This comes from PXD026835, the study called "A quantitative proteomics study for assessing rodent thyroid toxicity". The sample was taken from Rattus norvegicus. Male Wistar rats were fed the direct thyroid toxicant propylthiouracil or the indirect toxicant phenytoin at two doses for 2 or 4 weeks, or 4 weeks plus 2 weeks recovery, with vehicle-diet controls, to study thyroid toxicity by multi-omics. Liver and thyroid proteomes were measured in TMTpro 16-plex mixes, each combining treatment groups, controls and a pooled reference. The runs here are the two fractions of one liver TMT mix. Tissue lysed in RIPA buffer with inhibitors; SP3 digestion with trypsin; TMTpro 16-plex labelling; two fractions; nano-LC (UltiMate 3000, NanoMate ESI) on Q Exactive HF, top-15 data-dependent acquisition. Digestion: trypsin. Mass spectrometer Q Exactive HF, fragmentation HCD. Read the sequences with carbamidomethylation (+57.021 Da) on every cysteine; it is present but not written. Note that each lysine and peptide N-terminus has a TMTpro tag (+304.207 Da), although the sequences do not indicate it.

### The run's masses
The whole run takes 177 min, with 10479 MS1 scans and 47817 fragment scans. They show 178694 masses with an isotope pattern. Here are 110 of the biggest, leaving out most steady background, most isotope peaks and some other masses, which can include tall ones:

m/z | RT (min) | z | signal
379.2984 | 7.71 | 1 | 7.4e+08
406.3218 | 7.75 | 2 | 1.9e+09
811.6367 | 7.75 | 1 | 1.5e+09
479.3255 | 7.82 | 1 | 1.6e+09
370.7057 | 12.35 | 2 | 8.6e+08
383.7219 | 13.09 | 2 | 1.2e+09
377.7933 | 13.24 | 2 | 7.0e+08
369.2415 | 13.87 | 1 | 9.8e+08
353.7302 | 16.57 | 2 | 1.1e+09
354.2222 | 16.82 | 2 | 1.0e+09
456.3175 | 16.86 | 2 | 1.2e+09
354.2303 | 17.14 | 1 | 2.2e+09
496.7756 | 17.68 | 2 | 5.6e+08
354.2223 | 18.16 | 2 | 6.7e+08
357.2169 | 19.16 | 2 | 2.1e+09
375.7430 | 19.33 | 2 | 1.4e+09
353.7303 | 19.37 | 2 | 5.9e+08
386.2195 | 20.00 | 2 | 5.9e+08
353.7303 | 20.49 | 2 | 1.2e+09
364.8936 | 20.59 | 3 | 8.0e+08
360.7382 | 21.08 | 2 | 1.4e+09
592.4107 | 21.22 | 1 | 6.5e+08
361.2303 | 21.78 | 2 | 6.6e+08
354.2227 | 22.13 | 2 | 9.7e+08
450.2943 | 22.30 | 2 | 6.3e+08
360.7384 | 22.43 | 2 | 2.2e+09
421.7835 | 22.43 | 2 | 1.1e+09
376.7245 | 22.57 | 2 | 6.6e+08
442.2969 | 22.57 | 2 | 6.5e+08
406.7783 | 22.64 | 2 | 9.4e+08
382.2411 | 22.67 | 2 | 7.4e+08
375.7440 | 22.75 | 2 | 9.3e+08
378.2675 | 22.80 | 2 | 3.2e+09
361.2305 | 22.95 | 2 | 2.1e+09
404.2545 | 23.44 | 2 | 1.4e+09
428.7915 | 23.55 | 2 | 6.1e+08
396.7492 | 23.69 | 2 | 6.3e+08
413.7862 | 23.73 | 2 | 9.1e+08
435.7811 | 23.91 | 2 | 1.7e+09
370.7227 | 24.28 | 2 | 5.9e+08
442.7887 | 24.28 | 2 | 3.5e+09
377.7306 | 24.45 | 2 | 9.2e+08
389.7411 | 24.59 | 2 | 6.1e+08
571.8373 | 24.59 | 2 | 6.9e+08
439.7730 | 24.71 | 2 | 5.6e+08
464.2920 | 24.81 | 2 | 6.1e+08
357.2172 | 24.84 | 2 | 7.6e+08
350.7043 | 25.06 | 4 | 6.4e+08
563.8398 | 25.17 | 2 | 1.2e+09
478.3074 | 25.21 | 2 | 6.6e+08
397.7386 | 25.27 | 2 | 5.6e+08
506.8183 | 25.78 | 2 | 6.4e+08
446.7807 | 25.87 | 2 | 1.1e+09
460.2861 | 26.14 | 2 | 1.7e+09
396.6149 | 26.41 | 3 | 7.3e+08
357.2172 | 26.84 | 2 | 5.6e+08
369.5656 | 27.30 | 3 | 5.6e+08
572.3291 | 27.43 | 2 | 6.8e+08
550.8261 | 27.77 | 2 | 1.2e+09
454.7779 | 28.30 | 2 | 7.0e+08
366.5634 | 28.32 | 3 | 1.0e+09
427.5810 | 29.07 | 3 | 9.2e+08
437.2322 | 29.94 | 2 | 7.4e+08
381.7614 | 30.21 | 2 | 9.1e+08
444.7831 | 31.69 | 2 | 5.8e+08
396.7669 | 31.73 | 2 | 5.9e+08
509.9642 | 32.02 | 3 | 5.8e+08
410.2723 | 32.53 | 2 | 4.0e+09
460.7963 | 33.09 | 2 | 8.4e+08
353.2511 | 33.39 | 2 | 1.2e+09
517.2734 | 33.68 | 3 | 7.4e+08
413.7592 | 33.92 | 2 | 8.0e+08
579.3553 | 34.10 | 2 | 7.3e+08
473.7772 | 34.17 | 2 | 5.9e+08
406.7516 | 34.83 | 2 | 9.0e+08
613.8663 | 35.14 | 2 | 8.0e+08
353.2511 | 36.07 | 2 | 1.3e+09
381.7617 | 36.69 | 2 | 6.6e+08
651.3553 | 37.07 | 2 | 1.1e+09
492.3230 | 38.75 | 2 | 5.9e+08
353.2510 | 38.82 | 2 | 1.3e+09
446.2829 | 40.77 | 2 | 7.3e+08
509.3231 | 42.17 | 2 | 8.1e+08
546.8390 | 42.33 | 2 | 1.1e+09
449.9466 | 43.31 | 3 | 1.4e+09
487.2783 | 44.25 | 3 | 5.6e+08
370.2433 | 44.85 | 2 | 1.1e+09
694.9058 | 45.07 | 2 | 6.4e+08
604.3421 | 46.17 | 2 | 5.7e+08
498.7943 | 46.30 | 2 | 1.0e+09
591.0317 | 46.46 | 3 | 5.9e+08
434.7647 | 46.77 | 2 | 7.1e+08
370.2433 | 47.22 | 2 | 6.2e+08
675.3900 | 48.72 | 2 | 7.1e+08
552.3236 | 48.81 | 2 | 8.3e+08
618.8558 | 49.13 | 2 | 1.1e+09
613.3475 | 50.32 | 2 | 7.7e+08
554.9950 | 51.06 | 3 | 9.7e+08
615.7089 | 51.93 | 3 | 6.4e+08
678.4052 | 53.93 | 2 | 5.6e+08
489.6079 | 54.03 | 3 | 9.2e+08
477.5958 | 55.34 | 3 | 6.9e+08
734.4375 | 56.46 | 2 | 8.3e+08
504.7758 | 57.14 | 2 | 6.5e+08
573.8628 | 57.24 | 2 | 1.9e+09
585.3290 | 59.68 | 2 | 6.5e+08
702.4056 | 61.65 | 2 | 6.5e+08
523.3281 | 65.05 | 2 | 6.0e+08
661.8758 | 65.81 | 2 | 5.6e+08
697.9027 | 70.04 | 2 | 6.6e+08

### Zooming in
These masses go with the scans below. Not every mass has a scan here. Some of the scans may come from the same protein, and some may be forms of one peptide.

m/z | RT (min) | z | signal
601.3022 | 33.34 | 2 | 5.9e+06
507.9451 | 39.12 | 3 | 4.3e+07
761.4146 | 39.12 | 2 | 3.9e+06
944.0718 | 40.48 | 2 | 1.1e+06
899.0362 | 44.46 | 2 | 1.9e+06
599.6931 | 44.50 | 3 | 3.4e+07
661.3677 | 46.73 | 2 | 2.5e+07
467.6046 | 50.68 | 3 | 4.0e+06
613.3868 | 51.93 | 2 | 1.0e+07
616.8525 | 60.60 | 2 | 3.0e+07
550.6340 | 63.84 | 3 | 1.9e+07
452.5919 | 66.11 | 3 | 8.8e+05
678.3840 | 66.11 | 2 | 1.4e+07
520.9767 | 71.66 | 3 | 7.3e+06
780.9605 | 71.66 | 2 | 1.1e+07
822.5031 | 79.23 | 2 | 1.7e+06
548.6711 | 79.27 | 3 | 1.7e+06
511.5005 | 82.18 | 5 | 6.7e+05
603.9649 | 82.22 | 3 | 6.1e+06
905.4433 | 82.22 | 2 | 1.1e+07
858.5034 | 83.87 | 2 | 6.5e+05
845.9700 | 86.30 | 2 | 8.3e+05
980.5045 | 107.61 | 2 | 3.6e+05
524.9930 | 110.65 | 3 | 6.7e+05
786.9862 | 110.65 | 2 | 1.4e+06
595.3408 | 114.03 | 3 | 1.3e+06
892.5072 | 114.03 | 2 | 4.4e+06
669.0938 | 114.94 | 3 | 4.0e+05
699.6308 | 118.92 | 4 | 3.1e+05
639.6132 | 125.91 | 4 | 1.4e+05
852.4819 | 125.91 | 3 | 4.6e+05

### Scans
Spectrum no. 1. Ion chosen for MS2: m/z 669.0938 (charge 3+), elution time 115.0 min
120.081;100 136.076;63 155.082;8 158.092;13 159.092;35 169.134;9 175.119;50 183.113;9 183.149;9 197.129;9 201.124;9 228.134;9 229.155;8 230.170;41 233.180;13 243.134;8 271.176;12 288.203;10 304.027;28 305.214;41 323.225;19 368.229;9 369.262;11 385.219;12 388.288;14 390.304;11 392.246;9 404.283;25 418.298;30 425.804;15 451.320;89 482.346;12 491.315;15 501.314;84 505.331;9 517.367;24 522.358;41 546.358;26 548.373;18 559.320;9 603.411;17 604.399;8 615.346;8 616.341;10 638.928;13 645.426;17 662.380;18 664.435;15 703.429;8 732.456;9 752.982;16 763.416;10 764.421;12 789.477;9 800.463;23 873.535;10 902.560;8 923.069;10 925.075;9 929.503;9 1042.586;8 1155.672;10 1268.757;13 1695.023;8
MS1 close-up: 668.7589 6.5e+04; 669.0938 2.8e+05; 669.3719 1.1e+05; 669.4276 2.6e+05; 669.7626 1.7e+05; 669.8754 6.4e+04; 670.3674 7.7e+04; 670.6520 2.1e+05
Sequence: KLLLEALDVNIR
Reliability: 0.99
Runners-up: none close
Labelled peaks: 158.092 is y1-NH3 | 175.119 is y1 | 271.176 is y2-NH3 | 288.203 is y2 | 305.214 is intact tag | 369.262 is b1^2+ | 385.219 is y3-NH3 | 425.804 is b2^2+ | 482.346 is b3^2+ | 501.314 is y4 | 603.411 is b5^2+ | 616.341 is y5 | 638.928 is b6^2+ | 752.982 is b8^2+ | 800.463 is y7 | 929.503 is y8 | 1042.586 is y9 | 1155.672 is y10 | 1268.757 is y11

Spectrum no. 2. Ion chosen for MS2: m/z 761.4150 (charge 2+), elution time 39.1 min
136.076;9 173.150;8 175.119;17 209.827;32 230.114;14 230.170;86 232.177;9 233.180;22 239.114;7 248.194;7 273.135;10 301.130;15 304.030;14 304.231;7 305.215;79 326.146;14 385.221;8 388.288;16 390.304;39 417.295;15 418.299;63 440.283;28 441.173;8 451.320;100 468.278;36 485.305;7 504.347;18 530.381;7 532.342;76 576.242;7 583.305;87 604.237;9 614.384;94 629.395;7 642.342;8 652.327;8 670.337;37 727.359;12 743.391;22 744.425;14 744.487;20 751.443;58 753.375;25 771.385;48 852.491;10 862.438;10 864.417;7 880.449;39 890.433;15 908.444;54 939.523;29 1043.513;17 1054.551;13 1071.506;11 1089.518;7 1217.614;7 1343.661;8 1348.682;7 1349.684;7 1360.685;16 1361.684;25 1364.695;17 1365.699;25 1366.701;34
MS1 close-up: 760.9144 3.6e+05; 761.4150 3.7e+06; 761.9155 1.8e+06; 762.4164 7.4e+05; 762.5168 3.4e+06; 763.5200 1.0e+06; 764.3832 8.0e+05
Sequence: YDSTHYK
Reliability: 0.99
Runners-up: none close
Labelled peaks: 136.076 is Y immonium | 239.114 is int(TH) | 273.135 is int(HY-CO) | 301.130 is int(HY) | 305.215 is intact tag | 326.146 is int(STH) | 440.283 is a1 | 441.173 is int(DSTH) | 451.320 is y1 | 468.278 is b1 | 583.305 is b2 | 614.384 is y2 | 642.342 is a3 | 652.327 is b3-H2O | 670.337 is b3 | 743.391 is a4 | 751.443 is y3 | 753.375 is b4-H2O | 771.385 is b4 | 852.491 is y4 | 880.449 is a5 | 890.433 is b5-H2O | 908.444 is b5 | 939.523 is y5 | 1043.513 is a6 | 1054.551 is y6 | 1071.506 is b6

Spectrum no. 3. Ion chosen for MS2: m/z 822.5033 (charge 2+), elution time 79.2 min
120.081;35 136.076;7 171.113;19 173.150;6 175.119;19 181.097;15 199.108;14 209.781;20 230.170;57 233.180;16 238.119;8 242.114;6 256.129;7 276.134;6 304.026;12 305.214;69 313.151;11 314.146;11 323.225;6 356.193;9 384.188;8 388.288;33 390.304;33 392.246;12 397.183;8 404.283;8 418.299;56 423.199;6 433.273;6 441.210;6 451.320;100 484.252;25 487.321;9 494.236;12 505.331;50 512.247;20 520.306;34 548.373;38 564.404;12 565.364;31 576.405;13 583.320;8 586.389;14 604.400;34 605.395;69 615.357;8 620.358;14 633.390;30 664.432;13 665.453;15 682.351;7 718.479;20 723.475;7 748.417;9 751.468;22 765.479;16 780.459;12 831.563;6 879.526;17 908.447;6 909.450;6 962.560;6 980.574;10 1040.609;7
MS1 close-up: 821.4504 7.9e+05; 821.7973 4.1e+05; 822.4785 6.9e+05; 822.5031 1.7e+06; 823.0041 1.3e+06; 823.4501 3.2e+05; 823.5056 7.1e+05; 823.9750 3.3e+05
Sequence: LSVFQTVNK
Reliability: 0.99
Runners-up: none close
Labelled peaks: 120.081 is F immonium | 305.214 is intact tag | 390.304 is a1 | 418.299 is b1 | 451.320 is y1 | 487.321 is b2-H2O | 505.331 is b2 | 565.364 is y2 | 576.405 is a3 | 586.389 is b3-H2O | 604.400 is b3 | 664.432 is y3 | 723.475 is a4 | 751.468 is b4 | 765.479 is y4 | 879.526 is b5 | 962.560 is b6-H2O | 980.574 is b6 | 1040.609 is y6

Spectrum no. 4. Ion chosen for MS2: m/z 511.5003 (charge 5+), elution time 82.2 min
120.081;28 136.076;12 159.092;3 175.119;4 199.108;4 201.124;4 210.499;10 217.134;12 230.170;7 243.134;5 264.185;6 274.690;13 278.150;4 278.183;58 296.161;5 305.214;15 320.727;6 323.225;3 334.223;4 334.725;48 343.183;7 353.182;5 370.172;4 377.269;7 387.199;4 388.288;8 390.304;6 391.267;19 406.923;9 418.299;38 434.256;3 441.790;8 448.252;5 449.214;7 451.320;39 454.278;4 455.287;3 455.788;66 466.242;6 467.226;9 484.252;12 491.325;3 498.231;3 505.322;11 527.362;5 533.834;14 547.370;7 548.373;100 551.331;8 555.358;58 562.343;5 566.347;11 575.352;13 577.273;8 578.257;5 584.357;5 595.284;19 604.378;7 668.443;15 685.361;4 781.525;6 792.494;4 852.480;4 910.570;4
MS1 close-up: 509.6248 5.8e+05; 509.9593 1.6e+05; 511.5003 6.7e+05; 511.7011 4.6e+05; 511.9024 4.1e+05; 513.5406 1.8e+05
Sequence: LHIIEVGTPPTGNQPFPK
Reliability: 0.99
Runners-up: none close
Labelled peaks: 120.081 is F immonium | 199.108 is int(TP) | 243.134 is int(IE) | 274.690 is y2^2+ | 278.150 is int(TPP-H2O) | 278.183 is b2^2+ | 296.161 is int(TPP) | 305.214 is intact tag | 334.725 is b3^2+ | 353.182 is int(GTPP) | 370.172 is int(PTGN) | 390.304 is a1 | 391.267 is b4^2+ | 418.299 is b1 | 451.320 is y1 | 455.287 is int(IIEV) | 455.788 is b5^2+ | 467.226 is int(PPTGN) | 498.231 is int(PTGNQ) | 505.322 is b6^2+ | 527.362 is a2 | 533.834 is b7^2+ | 548.373 is y2 | 555.358 is b2 | 575.352 is b8-H2O^2+ | 584.357 is b8^2+ | 595.284 is int(PPTGNQ) | 668.443 is b3 | 781.525 is b4 | 792.494 is y4 | 910.570 is b5

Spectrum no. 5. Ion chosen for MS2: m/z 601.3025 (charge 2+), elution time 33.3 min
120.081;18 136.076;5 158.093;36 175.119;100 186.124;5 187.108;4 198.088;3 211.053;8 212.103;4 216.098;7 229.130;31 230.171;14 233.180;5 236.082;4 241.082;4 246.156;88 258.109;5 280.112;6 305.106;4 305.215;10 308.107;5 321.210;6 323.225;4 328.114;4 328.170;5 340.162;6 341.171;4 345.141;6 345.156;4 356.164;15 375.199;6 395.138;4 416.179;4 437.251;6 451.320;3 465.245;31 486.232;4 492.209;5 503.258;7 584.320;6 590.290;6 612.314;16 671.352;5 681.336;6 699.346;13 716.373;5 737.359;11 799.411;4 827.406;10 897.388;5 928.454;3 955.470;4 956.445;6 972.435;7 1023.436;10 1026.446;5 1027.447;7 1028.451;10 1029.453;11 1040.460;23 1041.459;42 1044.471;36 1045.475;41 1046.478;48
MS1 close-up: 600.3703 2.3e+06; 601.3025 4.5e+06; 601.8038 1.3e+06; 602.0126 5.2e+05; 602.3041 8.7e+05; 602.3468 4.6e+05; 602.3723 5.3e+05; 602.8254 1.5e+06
Sequence: CFSQEAR
Reliability: 0.99
Runners-up: none close
Labelled peaks: 120.081 is F immonium | 158.093 is y1-NH3 | 175.119 is y1 | 198.088 is int(SQ-H2O) | 216.098 is int(SQ) | 229.130 is y2-NH3 | 246.156 is y2 | 258.109 is int(QE) | 305.215 is intact tag | 345.141 is int(SQE) | 375.199 is y3 | 416.179 is int(SQEA) | 437.251 is a1 | 465.245 is b1 | 486.232 is y4-NH3 | 492.209 is int(FSQE) | 503.258 is y4 | 584.320 is a2 | 590.290 is y5 | 612.314 is b2 | 671.352 is a3 | 681.336 is b3-H2O | 699.346 is b3 | 737.359 is y6 | 799.411 is a4 | 827.406 is b4 | 928.454 is a5 | 956.445 is b5

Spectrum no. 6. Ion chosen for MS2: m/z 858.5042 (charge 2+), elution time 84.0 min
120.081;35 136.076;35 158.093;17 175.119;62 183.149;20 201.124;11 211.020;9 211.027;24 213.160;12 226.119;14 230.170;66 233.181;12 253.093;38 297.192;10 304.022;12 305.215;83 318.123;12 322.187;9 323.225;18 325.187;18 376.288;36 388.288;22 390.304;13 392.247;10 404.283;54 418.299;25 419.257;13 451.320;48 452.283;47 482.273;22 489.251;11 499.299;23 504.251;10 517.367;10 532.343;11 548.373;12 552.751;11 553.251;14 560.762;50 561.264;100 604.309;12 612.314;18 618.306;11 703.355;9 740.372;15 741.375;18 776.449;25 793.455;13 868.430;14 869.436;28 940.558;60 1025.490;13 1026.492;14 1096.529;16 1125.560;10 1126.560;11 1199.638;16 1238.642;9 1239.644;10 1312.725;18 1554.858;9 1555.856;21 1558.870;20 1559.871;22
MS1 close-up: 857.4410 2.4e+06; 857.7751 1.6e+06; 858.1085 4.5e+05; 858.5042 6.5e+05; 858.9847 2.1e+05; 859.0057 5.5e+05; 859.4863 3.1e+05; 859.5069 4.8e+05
Sequence: VLSGDLSQLPAGVR
Reliability: 0.90
Runners-up: none close
Labelled peaks: 158.093 is y1-NH3 | 175.119 is y1 | 226.119 is int(PAG) | 305.215 is intact tag | 325.187 is int(PAGV) | 376.288 is a1 | 404.283 is b1 | 482.273 is y5-NH3 | 499.299 is y5 | 517.367 is b2 | 776.449 is b5 | 940.558 is y9 | 1199.638 is y12 | 1312.725 is y13

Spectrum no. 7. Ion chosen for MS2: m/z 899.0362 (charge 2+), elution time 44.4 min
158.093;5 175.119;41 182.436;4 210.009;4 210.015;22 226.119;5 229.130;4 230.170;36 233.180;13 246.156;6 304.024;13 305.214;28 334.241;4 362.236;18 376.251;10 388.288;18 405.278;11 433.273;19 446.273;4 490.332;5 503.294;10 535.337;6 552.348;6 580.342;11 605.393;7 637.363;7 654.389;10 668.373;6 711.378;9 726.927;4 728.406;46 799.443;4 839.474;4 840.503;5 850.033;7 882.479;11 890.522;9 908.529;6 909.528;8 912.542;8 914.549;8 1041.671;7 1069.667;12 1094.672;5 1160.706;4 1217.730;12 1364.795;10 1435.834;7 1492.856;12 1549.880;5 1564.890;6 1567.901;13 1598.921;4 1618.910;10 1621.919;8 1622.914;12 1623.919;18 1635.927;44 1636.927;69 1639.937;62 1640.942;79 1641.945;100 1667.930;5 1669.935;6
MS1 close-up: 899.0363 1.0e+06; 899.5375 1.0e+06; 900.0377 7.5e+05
Sequence: GAFGKPQGTVAR
Reliability: 0.99
Runners-up: none close
Labelled peaks: 158.093 is y1-NH3 | 175.119 is y1 | 229.130 is y2-NH3 | 246.156 is y2 | 305.214 is intact tag | 334.241 is a1 | 362.236 is b1 | 405.278 is a2 | 433.273 is b2 | 446.273 is y4 | 503.294 is y5 | 552.348 is a3 | 580.342 is b3 | 637.363 is b4 | 711.378 is y7-NH3 | 726.927 is b9^2+ | 728.406 is y7 | 890.522 is precursor-NH3^2+ | 1041.671 is a5 | 1069.667 is b5 | 1160.706 is y8 | 1217.730 is y9 | 1364.795 is y10 | 1435.834 is y11

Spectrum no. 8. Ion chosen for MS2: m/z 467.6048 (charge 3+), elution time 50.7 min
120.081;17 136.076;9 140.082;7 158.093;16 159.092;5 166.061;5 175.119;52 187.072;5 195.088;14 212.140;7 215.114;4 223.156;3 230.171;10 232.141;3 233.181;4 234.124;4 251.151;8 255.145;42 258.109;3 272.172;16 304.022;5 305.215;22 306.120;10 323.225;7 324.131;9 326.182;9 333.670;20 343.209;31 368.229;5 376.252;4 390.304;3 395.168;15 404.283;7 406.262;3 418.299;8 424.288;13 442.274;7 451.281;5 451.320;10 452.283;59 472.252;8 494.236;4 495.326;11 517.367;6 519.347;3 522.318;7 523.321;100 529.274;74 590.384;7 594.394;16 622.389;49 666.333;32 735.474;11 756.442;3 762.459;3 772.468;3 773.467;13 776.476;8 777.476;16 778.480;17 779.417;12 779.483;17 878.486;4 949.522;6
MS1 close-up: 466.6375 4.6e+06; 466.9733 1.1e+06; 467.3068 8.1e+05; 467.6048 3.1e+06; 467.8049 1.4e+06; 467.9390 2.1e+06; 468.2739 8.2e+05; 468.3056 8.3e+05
Sequence: FAVLHGEAPR
Reliability: 0.99
Runners-up: none close
Labelled peaks: 120.081 is F immonium | 158.093 is y1-NH3 | 175.119 is y1 | 187.072 is int(GE) | 195.088 is int(HG) | 223.156 is int(LH-CO) | 251.151 is int(LH) | 255.145 is y2-NH3 | 258.109 is int(GEA) | 272.172 is y2 | 305.215 is intact tag | 306.120 is int(HGE-H2O) | 324.131 is int(HGE) | 326.182 is y3-NH3 | 333.670 is y6^2+ | 343.209 is y3 | 395.168 is int(HGEA) | 424.288 is a1 | 452.283 is b1 | 472.252 is y4 | 495.326 is a2 | 523.321 is b2 | 529.274 is y5 | 594.394 is a3 | 622.389 is b3 | 666.333 is y6 | 735.474 is b4 | 779.417 is y7 | 878.486 is y8 | 949.522 is y9

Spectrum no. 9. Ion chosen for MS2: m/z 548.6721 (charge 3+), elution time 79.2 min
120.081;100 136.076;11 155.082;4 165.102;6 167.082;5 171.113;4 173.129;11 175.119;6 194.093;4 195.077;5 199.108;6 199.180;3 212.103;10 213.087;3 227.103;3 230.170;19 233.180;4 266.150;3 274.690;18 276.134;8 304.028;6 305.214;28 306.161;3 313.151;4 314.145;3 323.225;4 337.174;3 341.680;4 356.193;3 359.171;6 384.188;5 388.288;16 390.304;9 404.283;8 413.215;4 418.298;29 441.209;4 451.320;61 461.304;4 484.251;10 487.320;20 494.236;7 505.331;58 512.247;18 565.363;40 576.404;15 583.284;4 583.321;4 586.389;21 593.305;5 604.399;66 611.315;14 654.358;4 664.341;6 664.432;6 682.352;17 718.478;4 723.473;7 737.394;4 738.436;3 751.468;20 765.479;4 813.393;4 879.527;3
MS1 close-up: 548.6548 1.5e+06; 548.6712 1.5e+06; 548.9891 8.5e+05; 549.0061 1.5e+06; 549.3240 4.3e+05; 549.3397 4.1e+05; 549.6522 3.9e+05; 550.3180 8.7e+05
Same neutral mass as scan 3, at another charge and at about the same time. Recurring here: scan 3's b2, b3, b4, b5, y1, y2, y3 and y4.
Sequence: LSVFQTVNK
Reliability: 0.99
Runners-up: none close
Labelled peaks: 120.081 is F immonium | 276.134 is int(FQ) | 305.214 is intact tag | 390.304 is a1 | 418.298 is b1 | 451.320 is y1 | 487.320 is b2-H2O | 505.331 is b2 | 565.363 is y2 | 576.404 is a3 | 586.389 is b3-H2O | 604.399 is b3 | 664.432 is y3 | 723.473 is a4 | 751.468 is b4 | 765.479 is y4 | 879.527 is b5

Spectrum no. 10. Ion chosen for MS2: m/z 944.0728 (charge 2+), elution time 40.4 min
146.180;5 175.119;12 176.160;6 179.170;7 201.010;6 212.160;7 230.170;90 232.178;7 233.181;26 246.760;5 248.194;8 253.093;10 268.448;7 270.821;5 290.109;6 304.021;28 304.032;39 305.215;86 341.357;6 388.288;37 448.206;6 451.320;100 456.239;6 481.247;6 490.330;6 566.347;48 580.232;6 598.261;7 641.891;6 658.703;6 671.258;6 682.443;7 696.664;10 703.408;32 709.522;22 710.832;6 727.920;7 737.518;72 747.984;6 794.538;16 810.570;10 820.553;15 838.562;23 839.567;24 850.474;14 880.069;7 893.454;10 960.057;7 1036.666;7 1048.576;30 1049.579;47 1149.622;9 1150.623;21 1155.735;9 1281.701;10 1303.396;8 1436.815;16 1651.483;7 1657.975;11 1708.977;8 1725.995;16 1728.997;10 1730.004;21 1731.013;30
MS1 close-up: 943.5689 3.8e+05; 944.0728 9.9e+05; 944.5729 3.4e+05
Sequence: KTPTFHDK at M+1
Reliability: 0.99
Runners-up: none close
Labelled peaks: 305.215 is intact tag | 451.320 is y1 | 566.347 is y2 | 598.261 is int(PTFHD) | 703.408 is y3 | 709.522 is a1 | 737.518 is b1 | 810.570 is a2 | 820.553 is b2-H2O | 838.562 is b2 | 839.567 is b2 M+1 | 850.474 is y4 | 1036.666 is b4 | 1048.576 is y6 | 1049.579 is y6 M+1 | 1149.622 is y7 | 1150.623 is y7 M+1

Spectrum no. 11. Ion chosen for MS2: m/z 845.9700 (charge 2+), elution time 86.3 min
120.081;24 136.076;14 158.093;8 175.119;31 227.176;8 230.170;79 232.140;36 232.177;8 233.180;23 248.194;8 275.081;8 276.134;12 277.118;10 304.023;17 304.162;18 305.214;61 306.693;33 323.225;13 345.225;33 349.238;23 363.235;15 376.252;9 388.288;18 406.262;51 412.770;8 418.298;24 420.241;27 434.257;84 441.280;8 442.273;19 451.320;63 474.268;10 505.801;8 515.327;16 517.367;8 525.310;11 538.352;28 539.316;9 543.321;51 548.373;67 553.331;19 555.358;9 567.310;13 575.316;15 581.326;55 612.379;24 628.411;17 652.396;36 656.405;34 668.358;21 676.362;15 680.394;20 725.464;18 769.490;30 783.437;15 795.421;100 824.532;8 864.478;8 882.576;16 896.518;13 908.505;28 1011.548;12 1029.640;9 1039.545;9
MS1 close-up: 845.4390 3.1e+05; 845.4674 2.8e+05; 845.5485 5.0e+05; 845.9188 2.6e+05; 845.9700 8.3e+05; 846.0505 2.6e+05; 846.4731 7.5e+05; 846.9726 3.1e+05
Sequence: EFVDLMNSK
Reliability: 0.99
Runners-up: none close
Labelled peaks: 120.081 is F immonium | 305.214 is intact tag | 406.262 is a1 | 434.257 is b1 | 451.320 is y1 | 538.352 is y2 | 553.331 is a2 | 581.326 is b2 | 652.396 is y3 | 680.394 is b3 | 783.437 is y4 | 795.421 is b4 | 896.518 is y5 | 908.505 is b5 | 1011.548 is y6 | 1039.545 is b6

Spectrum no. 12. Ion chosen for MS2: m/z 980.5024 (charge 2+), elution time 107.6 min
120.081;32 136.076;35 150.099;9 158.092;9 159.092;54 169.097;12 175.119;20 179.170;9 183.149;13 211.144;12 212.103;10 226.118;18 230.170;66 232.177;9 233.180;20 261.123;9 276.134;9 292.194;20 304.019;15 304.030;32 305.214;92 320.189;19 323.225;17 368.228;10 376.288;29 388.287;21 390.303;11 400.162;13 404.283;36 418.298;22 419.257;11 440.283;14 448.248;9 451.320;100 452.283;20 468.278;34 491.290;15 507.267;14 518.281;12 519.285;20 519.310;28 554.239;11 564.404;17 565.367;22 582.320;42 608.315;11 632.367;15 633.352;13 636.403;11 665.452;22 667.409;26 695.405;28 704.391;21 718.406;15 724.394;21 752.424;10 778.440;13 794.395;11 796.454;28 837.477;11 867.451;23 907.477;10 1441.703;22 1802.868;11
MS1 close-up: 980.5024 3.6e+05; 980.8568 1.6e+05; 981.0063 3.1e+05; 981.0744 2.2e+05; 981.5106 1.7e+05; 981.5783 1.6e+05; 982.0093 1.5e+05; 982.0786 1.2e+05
Sequence: VDNAYWLWTFQGR
Reliability: 0.99
Runners-up: none close
Labelled peaks: 120.081 is F immonium | 136.076 is Y immonium | 158.092 is y1-NH3 | 159.092 is W immonium | 175.119 is y1 | 305.214 is intact tag | 376.288 is a1 | 404.283 is b1 | 507.267 is y4 | 519.310 is b2 | 608.315 is y5 | 633.352 is b3 | 704.391 is b4 | 794.395 is y6 | 867.451 is b5 | 907.477 is y7 | 1441.703 is y11

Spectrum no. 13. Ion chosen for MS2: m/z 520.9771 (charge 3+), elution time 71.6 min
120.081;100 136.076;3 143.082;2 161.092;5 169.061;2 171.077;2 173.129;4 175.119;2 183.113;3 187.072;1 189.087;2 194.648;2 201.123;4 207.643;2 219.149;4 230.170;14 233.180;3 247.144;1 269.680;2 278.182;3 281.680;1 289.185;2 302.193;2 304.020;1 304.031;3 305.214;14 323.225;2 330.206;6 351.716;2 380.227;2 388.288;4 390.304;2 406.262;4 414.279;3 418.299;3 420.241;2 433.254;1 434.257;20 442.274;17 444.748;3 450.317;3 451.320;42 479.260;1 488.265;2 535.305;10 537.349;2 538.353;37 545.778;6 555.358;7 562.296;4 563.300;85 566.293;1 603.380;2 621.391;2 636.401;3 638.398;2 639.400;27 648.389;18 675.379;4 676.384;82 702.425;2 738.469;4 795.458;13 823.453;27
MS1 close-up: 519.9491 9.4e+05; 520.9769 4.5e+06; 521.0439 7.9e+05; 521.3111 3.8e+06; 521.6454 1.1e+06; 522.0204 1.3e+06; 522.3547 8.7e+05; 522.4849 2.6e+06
Sequence: EELFVTSK
Reliability: 0.99
Runners-up: none close
Labelled peaks: 120.081 is F immonium | 161.092 is int(TS-CO) | 171.077 is int(TS-H2O) | 173.129 is int(VT-CO) | 183.113 is int(VT-H2O) | 189.087 is int(TS) | 201.123 is int(VT) | 219.149 is int(FV-CO) | 247.144 is int(FV) | 269.680 is y2^2+ | 305.214 is intact tag | 406.262 is a1 | 434.257 is b1 | 451.320 is y1 | 535.305 is a2 | 538.353 is y2 | 563.300 is b2 | 621.391 is y3-H2O | 639.400 is y3 | 648.389 is a3 | 676.384 is b3 | 738.469 is y4 | 795.458 is a4 | 823.453 is b4

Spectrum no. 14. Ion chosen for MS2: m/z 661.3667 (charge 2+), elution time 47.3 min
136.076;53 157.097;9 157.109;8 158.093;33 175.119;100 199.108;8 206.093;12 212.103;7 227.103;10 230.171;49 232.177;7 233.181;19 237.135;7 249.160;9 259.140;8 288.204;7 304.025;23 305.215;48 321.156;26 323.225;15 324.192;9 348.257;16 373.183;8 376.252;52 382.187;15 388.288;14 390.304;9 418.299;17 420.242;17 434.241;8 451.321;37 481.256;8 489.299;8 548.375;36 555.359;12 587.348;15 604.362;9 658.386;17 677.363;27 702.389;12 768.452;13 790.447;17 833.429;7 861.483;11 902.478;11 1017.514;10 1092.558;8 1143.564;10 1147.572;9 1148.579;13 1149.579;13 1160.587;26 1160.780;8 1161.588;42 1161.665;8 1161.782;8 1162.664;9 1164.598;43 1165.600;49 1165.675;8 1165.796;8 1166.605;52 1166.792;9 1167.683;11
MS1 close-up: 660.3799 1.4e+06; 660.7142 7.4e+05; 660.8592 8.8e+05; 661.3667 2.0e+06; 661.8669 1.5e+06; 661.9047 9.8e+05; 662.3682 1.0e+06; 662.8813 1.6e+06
Sequence: PSMGLAANTR
Reliability: 0.99
Runners-up: none close
Labelled peaks: 157.109 is y1-H2O | 158.093 is y1-NH3 | 175.119 is y1 | 259.140 is y2-NH3 | 305.215 is intact tag | 373.183 is y3-NH3 | 489.299 is b2 | 677.363 is b4 | 702.389 is y7 | 790.447 is b5 | 833.429 is y8 | 861.483 is b6

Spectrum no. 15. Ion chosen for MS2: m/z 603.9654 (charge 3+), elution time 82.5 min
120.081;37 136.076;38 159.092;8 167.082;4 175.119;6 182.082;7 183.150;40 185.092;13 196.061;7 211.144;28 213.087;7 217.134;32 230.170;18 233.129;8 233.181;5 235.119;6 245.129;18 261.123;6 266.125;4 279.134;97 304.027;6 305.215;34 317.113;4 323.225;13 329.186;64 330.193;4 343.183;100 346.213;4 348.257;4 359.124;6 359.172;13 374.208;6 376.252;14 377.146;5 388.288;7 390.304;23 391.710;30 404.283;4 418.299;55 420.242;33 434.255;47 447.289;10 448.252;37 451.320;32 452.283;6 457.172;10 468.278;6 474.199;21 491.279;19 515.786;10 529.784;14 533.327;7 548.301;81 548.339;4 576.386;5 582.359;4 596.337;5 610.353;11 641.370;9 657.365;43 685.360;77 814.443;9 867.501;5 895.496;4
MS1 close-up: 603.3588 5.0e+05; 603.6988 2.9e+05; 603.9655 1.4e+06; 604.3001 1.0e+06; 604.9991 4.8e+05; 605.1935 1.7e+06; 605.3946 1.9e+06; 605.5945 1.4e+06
Sequence: DAGHPLYPFNDPY
Reliability: 0.99
Runners-up: none close
Labelled peaks: 120.081 is F immonium | 136.076 is Y immonium | 182.082 is y1 | 183.150 is int(PL-CO) | 185.092 is int(DP-CO) | 211.144 is int(PL) | 213.087 is int(DP) | 217.134 is int(PF-CO) | 235.119 is int(HP) | 245.129 is int(PF) | 261.123 is y2-H2O | 266.125 is int(AGH) | 279.134 is y2 | 305.215 is intact tag | 343.183 is b4^2+ | 359.172 is int(PFN) | 374.208 is int(PLY) | 377.146 is int(FND) | 391.710 is b5^2+ | 420.242 is b1 | 448.252 is b6^2+ | 474.199 is int(PFND) | 491.279 is b2 | 529.784 is b7^2+ | 548.301 is b3 | 657.365 is a4 | 685.360 is b4 | 867.501 is a6 | 895.496 is b6

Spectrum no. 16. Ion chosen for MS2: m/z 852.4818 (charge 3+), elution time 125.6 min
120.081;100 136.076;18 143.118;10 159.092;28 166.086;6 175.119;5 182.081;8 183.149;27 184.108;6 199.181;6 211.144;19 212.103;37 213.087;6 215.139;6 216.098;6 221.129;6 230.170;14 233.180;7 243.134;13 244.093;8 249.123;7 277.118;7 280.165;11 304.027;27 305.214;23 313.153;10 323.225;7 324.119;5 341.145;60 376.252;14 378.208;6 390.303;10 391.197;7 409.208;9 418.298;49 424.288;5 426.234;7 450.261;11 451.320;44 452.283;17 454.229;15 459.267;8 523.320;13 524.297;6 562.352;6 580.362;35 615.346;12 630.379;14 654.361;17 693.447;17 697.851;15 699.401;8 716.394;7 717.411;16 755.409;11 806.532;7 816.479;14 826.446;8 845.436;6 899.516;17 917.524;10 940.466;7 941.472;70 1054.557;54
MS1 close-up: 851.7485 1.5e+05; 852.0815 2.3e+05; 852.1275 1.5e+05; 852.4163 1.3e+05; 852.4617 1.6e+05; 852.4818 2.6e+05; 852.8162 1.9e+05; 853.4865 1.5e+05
Sequence: AFMTADLPNELIELLEK
Reliability: 0.99
Runners-up: none close
Labelled peaks: 120.081 is F immonium | 305.214 is intact tag | 341.145 is int(PNE) | 376.252 is b1 | 451.320 is y1 | 454.229 is int(LPNE) | 523.320 is b2 | 562.352 is y2-H2O | 580.362 is y2 | 654.361 is b3 | 693.447 is y3 | 755.409 is b4 | 806.532 is y4 | 826.446 is b5 | 941.472 is b6 | 1054.557 is b7

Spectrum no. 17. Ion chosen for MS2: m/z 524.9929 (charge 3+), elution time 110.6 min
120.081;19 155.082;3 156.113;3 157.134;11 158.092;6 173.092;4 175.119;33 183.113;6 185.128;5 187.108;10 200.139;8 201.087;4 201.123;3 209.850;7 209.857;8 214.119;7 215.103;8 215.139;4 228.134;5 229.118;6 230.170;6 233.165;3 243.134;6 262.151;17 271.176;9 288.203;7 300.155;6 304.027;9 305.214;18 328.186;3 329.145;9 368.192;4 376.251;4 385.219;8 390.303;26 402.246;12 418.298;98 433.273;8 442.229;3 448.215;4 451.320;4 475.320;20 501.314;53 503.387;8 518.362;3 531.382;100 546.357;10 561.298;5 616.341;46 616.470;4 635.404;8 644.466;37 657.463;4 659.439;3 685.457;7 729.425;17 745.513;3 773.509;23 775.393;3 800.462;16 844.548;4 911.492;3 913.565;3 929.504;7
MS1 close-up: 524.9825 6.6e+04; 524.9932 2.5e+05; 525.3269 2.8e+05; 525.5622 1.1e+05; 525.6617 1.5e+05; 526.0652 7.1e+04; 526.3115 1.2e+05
Relative to scan 1, the neutral mass is about 432.30 Da lighter. Shared peaks include scan 1's y1, y2, y4, y5, y7 and y8.
Sequence: LLLEALDVNIR
Reliability: 0.99
Runners-up: none close
Labelled peaks: 157.134 is int(AL-CO) | 158.092 is y1-NH3 | 173.092 is int(EA-CO) | 175.119 is y1 | 185.128 is int(AL) | 187.108 is int(DV-CO) | 200.139 is int(NI-CO) | 201.087 is int(EA) | 201.123 is int(LD-CO) | 214.119 is int(VN) | 215.103 is int(DV) | 215.139 is int(LE-CO) | 228.134 is int(NI) | 229.118 is int(LD) | 243.134 is int(LE) | 271.176 is y2-NH3 | 288.203 is y2 | 300.155 is int(ALD) | 305.214 is intact tag | 328.186 is int(LDV) | 329.145 is int(DVN) | 385.219 is y3-NH3 | 390.303 is a1 | 402.246 is y3 | 418.298 is b1 | 442.229 is int(LDVN) | 501.314 is y4 | 503.387 is a2 | 531.382 is b2 | 616.341 is y5 | 616.470 is a3 | 644.466 is b3 | 729.425 is y6 | 745.513 is a4 | 773.509 is b4 | 800.462 is y7 | 844.548 is b5 | 911.492 is y8-H2O | 929.504 is y8
Probable co-eluting peptide: LGPLLDVLADSR, 3+, precursor 524.98. Ions: 262.151 is y2 | 448.215 is y4 | 475.320 is b2 | 561.298 is y5 | 685.457 is b4 | 775.393 is y7 | 913.565 is b6

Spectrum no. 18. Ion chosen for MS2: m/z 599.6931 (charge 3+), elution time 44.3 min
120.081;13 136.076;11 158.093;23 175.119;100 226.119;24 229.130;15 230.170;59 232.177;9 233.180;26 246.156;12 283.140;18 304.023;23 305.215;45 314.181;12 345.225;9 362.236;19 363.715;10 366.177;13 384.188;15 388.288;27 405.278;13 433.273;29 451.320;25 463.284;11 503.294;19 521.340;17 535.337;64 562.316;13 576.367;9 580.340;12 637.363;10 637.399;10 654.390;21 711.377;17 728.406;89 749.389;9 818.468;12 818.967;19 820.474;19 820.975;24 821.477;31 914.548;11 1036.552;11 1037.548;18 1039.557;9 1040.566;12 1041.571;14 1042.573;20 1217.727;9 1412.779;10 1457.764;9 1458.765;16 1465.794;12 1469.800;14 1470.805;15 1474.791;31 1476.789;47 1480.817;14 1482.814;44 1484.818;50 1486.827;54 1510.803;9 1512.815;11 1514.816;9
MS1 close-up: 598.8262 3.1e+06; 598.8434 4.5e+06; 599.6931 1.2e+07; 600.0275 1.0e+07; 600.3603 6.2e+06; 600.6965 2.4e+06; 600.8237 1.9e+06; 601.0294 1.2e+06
Same neutral mass as scan 7, at another charge and at about the same time. Recurring here: that scan's b2, b3, b4, y1, y2, y5, y7 and y9.
Sequence: GAFGKPQGTVAR
Reliability: 0.99
Runners-up: none close
Labelled peaks: 120.081 is F immonium | 158.093 is y1-NH3 | 175.119 is y1 | 229.130 is y2-NH3 | 246.156 is y2 | 283.140 is int(PQG) | 305.215 is intact tag | 345.225 is y3 | 362.236 is b1 | 384.188 is int(PQGT) | 405.278 is a2 | 433.273 is b2 | 503.294 is y5 | 535.337 is b5^2+ | 580.340 is b3 | 637.363 is b4 | 637.399 is int(FGK) | 711.377 is y7-NH3 | 728.406 is y7 | 1217.727 is y9

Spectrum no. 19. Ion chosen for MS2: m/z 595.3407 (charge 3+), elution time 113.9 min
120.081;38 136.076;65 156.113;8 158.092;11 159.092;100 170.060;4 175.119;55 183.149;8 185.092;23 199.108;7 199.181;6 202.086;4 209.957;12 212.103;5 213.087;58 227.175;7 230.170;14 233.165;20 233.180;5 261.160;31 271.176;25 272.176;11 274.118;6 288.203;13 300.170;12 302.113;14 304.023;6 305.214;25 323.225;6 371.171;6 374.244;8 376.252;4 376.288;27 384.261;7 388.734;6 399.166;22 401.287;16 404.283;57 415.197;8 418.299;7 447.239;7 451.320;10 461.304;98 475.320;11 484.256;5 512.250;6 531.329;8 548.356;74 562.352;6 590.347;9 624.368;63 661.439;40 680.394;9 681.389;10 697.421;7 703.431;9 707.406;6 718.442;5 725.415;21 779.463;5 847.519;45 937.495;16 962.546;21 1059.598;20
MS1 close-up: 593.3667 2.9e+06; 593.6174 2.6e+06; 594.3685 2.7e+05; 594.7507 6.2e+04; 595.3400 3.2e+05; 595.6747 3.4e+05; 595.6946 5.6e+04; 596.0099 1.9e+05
Sequence: VGYTPDWIFLLR
Reliability: 0.99
Runners-up: none close
Labelled peaks: 120.081 is F immonium | 136.076 is Y immonium | 158.092 is y1-NH3 | 159.092 is W immonium | 175.119 is y1 | 185.092 is int(PD-CO) | 199.108 is int(TP) | 199.181 is int(LL-CO) | 213.087 is int(PD) | 227.175 is int(LL) | 233.165 is int(IF-CO) | 261.160 is int(IF) | 271.176 is y2-NH3 | 272.176 is int(WI-CO) | 274.118 is int(DW-CO) | 288.203 is y2 | 300.170 is int(WI) | 302.113 is int(DW) | 305.214 is intact tag | 374.244 is int(IFL) | 376.288 is a1 | 384.261 is y3-NH3 | 399.166 is int(PDW) | 401.287 is y3 | 404.283 is b1 | 415.197 is int(DWI) | 447.239 is int(WIF) | 461.304 is b2 | 512.250 is int(PDWI) | 531.329 is y4-NH3 | 548.356 is y4 | 624.368 is b3 | 661.439 is y5 | 697.421 is a4 | 707.406 is b4-H2O | 725.415 is b4 | 847.519 is y6 | 937.495 is b6 | 962.546 is y7 | 1059.598 is y8

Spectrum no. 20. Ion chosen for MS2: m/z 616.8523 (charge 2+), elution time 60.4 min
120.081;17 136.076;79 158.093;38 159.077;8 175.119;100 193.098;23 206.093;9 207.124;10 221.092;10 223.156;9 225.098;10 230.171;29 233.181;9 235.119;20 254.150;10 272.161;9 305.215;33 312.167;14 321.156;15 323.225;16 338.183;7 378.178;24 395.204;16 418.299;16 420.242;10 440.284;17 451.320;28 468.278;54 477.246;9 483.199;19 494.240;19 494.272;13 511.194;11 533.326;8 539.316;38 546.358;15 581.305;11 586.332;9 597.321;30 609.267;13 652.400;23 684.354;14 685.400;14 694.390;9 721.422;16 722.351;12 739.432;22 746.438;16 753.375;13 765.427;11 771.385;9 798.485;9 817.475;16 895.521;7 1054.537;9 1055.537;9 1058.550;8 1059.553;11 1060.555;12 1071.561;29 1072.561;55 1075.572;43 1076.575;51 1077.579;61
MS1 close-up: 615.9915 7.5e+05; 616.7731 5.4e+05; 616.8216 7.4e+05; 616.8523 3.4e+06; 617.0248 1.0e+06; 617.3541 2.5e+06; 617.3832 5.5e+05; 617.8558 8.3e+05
Sequence: YALSVGYR
Reliability: 0.99
Runners-up: none close
Labelled peaks: 136.076 is Y immonium | 158.093 is y1-NH3 | 175.119 is y1 | 254.150 is int(ALS-H2O) | 272.161 is int(ALS) | 305.215 is intact tag | 321.156 is y2-NH3 | 338.183 is y2 | 378.178 is y3-NH3 | 395.204 is y3 | 440.284 is a1 | 468.278 is b1 | 477.246 is y4-NH3 | 494.272 is y4 | 539.316 is b2 | 581.305 is y5 | 652.400 is b3 | 694.390 is y6 | 721.422 is b4-H2O | 739.432 is b4 | 765.427 is y7 | 895.521 is b6

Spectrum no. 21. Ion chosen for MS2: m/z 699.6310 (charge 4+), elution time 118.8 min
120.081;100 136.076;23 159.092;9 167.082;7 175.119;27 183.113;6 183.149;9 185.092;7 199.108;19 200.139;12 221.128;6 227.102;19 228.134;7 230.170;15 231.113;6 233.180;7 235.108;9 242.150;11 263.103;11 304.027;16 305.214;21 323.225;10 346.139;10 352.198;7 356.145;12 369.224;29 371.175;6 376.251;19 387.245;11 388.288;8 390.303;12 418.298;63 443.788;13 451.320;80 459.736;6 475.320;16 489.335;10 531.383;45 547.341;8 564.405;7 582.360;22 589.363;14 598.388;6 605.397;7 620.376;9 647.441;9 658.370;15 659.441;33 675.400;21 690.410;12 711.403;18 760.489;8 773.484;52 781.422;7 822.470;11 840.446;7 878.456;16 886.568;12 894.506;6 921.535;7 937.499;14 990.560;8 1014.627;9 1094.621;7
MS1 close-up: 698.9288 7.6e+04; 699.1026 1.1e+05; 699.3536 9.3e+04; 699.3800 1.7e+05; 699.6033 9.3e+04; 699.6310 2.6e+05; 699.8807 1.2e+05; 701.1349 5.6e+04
Sequence: ILQNIQVFDFTFSPEEMK at M+1
Reliability: 0.99
Runners-up: none close
Labelled peaks: 120.081 is F immonium | 167.082 is int(SP-H2O) | 185.092 is int(SP) | 199.108 is int(PE-CO) | 200.139 is int(NI-CO) | 227.102 is int(PE) | 228.134 is int(NI) | 235.108 is int(FS) | 242.150 is int(LQ) | 263.103 is int(FD) | 305.214 is intact tag | 356.145 is int(PEE) | 390.303 is a1 | 418.298 is b1 | 451.320 is y1 | 531.383 is b2 | 582.360 is y2 | 659.441 is b3 | 711.403 is y3 | 773.484 is b4 | 840.446 is y4 | 886.568 is b5 | 937.499 is y5 | 1014.627 is b6

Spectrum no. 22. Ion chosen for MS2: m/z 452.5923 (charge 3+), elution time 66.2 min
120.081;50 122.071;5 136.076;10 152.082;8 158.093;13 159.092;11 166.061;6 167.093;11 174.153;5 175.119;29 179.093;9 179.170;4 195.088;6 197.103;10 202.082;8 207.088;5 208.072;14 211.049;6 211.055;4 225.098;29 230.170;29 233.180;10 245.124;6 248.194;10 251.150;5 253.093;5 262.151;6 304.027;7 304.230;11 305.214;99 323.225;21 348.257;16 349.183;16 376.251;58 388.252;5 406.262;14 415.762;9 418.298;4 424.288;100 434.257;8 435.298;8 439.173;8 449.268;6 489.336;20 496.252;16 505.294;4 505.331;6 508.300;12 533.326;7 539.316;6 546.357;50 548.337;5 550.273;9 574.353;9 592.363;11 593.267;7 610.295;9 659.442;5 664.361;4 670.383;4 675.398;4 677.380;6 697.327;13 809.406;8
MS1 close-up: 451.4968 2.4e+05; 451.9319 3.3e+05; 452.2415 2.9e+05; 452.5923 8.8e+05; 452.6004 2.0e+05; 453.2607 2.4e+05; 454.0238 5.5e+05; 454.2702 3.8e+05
Sequence: ALGLSNFSSR
Reliability: 0.99
Runners-up: none close
Labelled peaks: 120.081 is F immonium | 158.093 is y1-NH3 | 175.119 is y1 | 245.124 is y2-NH3 | 262.151 is y2 | 305.214 is intact tag | 348.257 is a1 | 349.183 is y3 | 376.251 is b1 | 489.336 is b2 | 496.252 is y4 | 546.357 is b3 | 593.267 is y5-NH3 | 610.295 is y5 | 659.442 is b4 | 697.327 is y6

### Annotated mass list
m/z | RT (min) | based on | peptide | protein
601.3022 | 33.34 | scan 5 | CFSQEAR | Bbox1
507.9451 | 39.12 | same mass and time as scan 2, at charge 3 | YDSTHYK | Akr1a1
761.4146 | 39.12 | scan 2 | YDSTHYK | Akr1a1
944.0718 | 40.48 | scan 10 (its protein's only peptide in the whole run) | KTPTFHDK at M+1 | Cox7b (rests on one peptide)
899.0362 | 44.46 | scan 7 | GAFGKPQGTVAR | Rpl10
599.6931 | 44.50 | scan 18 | GAFGKPQGTVAR | Rpl10
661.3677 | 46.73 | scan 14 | PSMGLAANTR | Slc16a1
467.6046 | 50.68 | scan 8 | FAVLHGEAPR | Eif3b
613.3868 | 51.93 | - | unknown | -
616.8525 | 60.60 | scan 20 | YALSVGYR | Akr1a1
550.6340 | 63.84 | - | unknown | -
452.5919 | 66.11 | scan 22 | ALGLSNFSSR | Akr1a1
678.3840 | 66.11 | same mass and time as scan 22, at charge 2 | ALGLSNFSSR | Akr1a1
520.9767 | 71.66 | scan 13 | EELFVTSK | Akr1a1
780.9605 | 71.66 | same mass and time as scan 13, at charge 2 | EELFVTSK | Akr1a1
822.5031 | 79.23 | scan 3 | LSVFQTVNK | Slc16a1
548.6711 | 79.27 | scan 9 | LSVFQTVNK | Slc16a1
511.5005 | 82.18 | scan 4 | LHIIEVGTPPTGNQPFPK | Cltc
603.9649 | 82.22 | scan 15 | DAGHPLYPFNDPY | Akr1a1
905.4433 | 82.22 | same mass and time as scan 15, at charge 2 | DAGHPLYPFNDPY | Akr1a1
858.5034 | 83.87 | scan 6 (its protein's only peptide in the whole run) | VLSGDLSQLPAGVR | Pck2 (rests on one peptide)
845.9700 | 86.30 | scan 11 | EFVDLMNSK | Bbox1
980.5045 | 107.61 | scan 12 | VDNAYWLWTFQGR | Eif3b
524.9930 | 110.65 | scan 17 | LLLEALDVNIR | Bbox1
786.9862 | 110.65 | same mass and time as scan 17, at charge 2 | LLLEALDVNIR | Bbox1
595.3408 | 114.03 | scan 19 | VGYTPDWIFLLR | Cltc
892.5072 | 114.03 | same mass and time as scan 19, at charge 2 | VGYTPDWIFLLR | Cltc
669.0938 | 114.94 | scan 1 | KLLLEALDVNIR | Bbox1
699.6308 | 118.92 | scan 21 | ILQNIQVFDFTFSPEEMK at M+1 | Akr1a1
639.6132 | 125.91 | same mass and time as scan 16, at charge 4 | AFMTADLPNELIELLEK | Cltc
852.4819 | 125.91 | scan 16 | AFMTADLPNELIELLEK | Cltc

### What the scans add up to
- Scans 1, 5, 11 and 17: 4 peptides of Gamma-butyrobetaine dioxygenase (Bbox1, Q9QZU7). These scans cover residues 52-63, 95-101 and 316-324 of its 387 residues.
- Scans 2, 13, 15, 20, 21 and 22: 6 peptides of Aldo-keto reductase family 1 member A1 (Akr1a1, P51635). These scans cover residues 35-42, 73-80, 135-141, 158-167, 270-287 and 313-325 of its 325 residues.
- Scans 3, 9 and 14: 2 peptides of Monocarboxylate transporter 1 (Slc16a1, P53987). These scans cover residues 236-244 and 307-316 of its 494 residues.
- Scans 4, 16 and 19: 3 peptides of Clathrin heavy chain 1 (Cltc, P11442). These scans cover residues 228-245, 508-519 and 994-1010 of its 1675 residues.
- Scans 8 and 12: 2 peptides of Eukaryotic translation initiation factor 3 subunit B (Eif3b, Q4G061). These scans cover residues 560-569 and 660-672 of its 797 residues.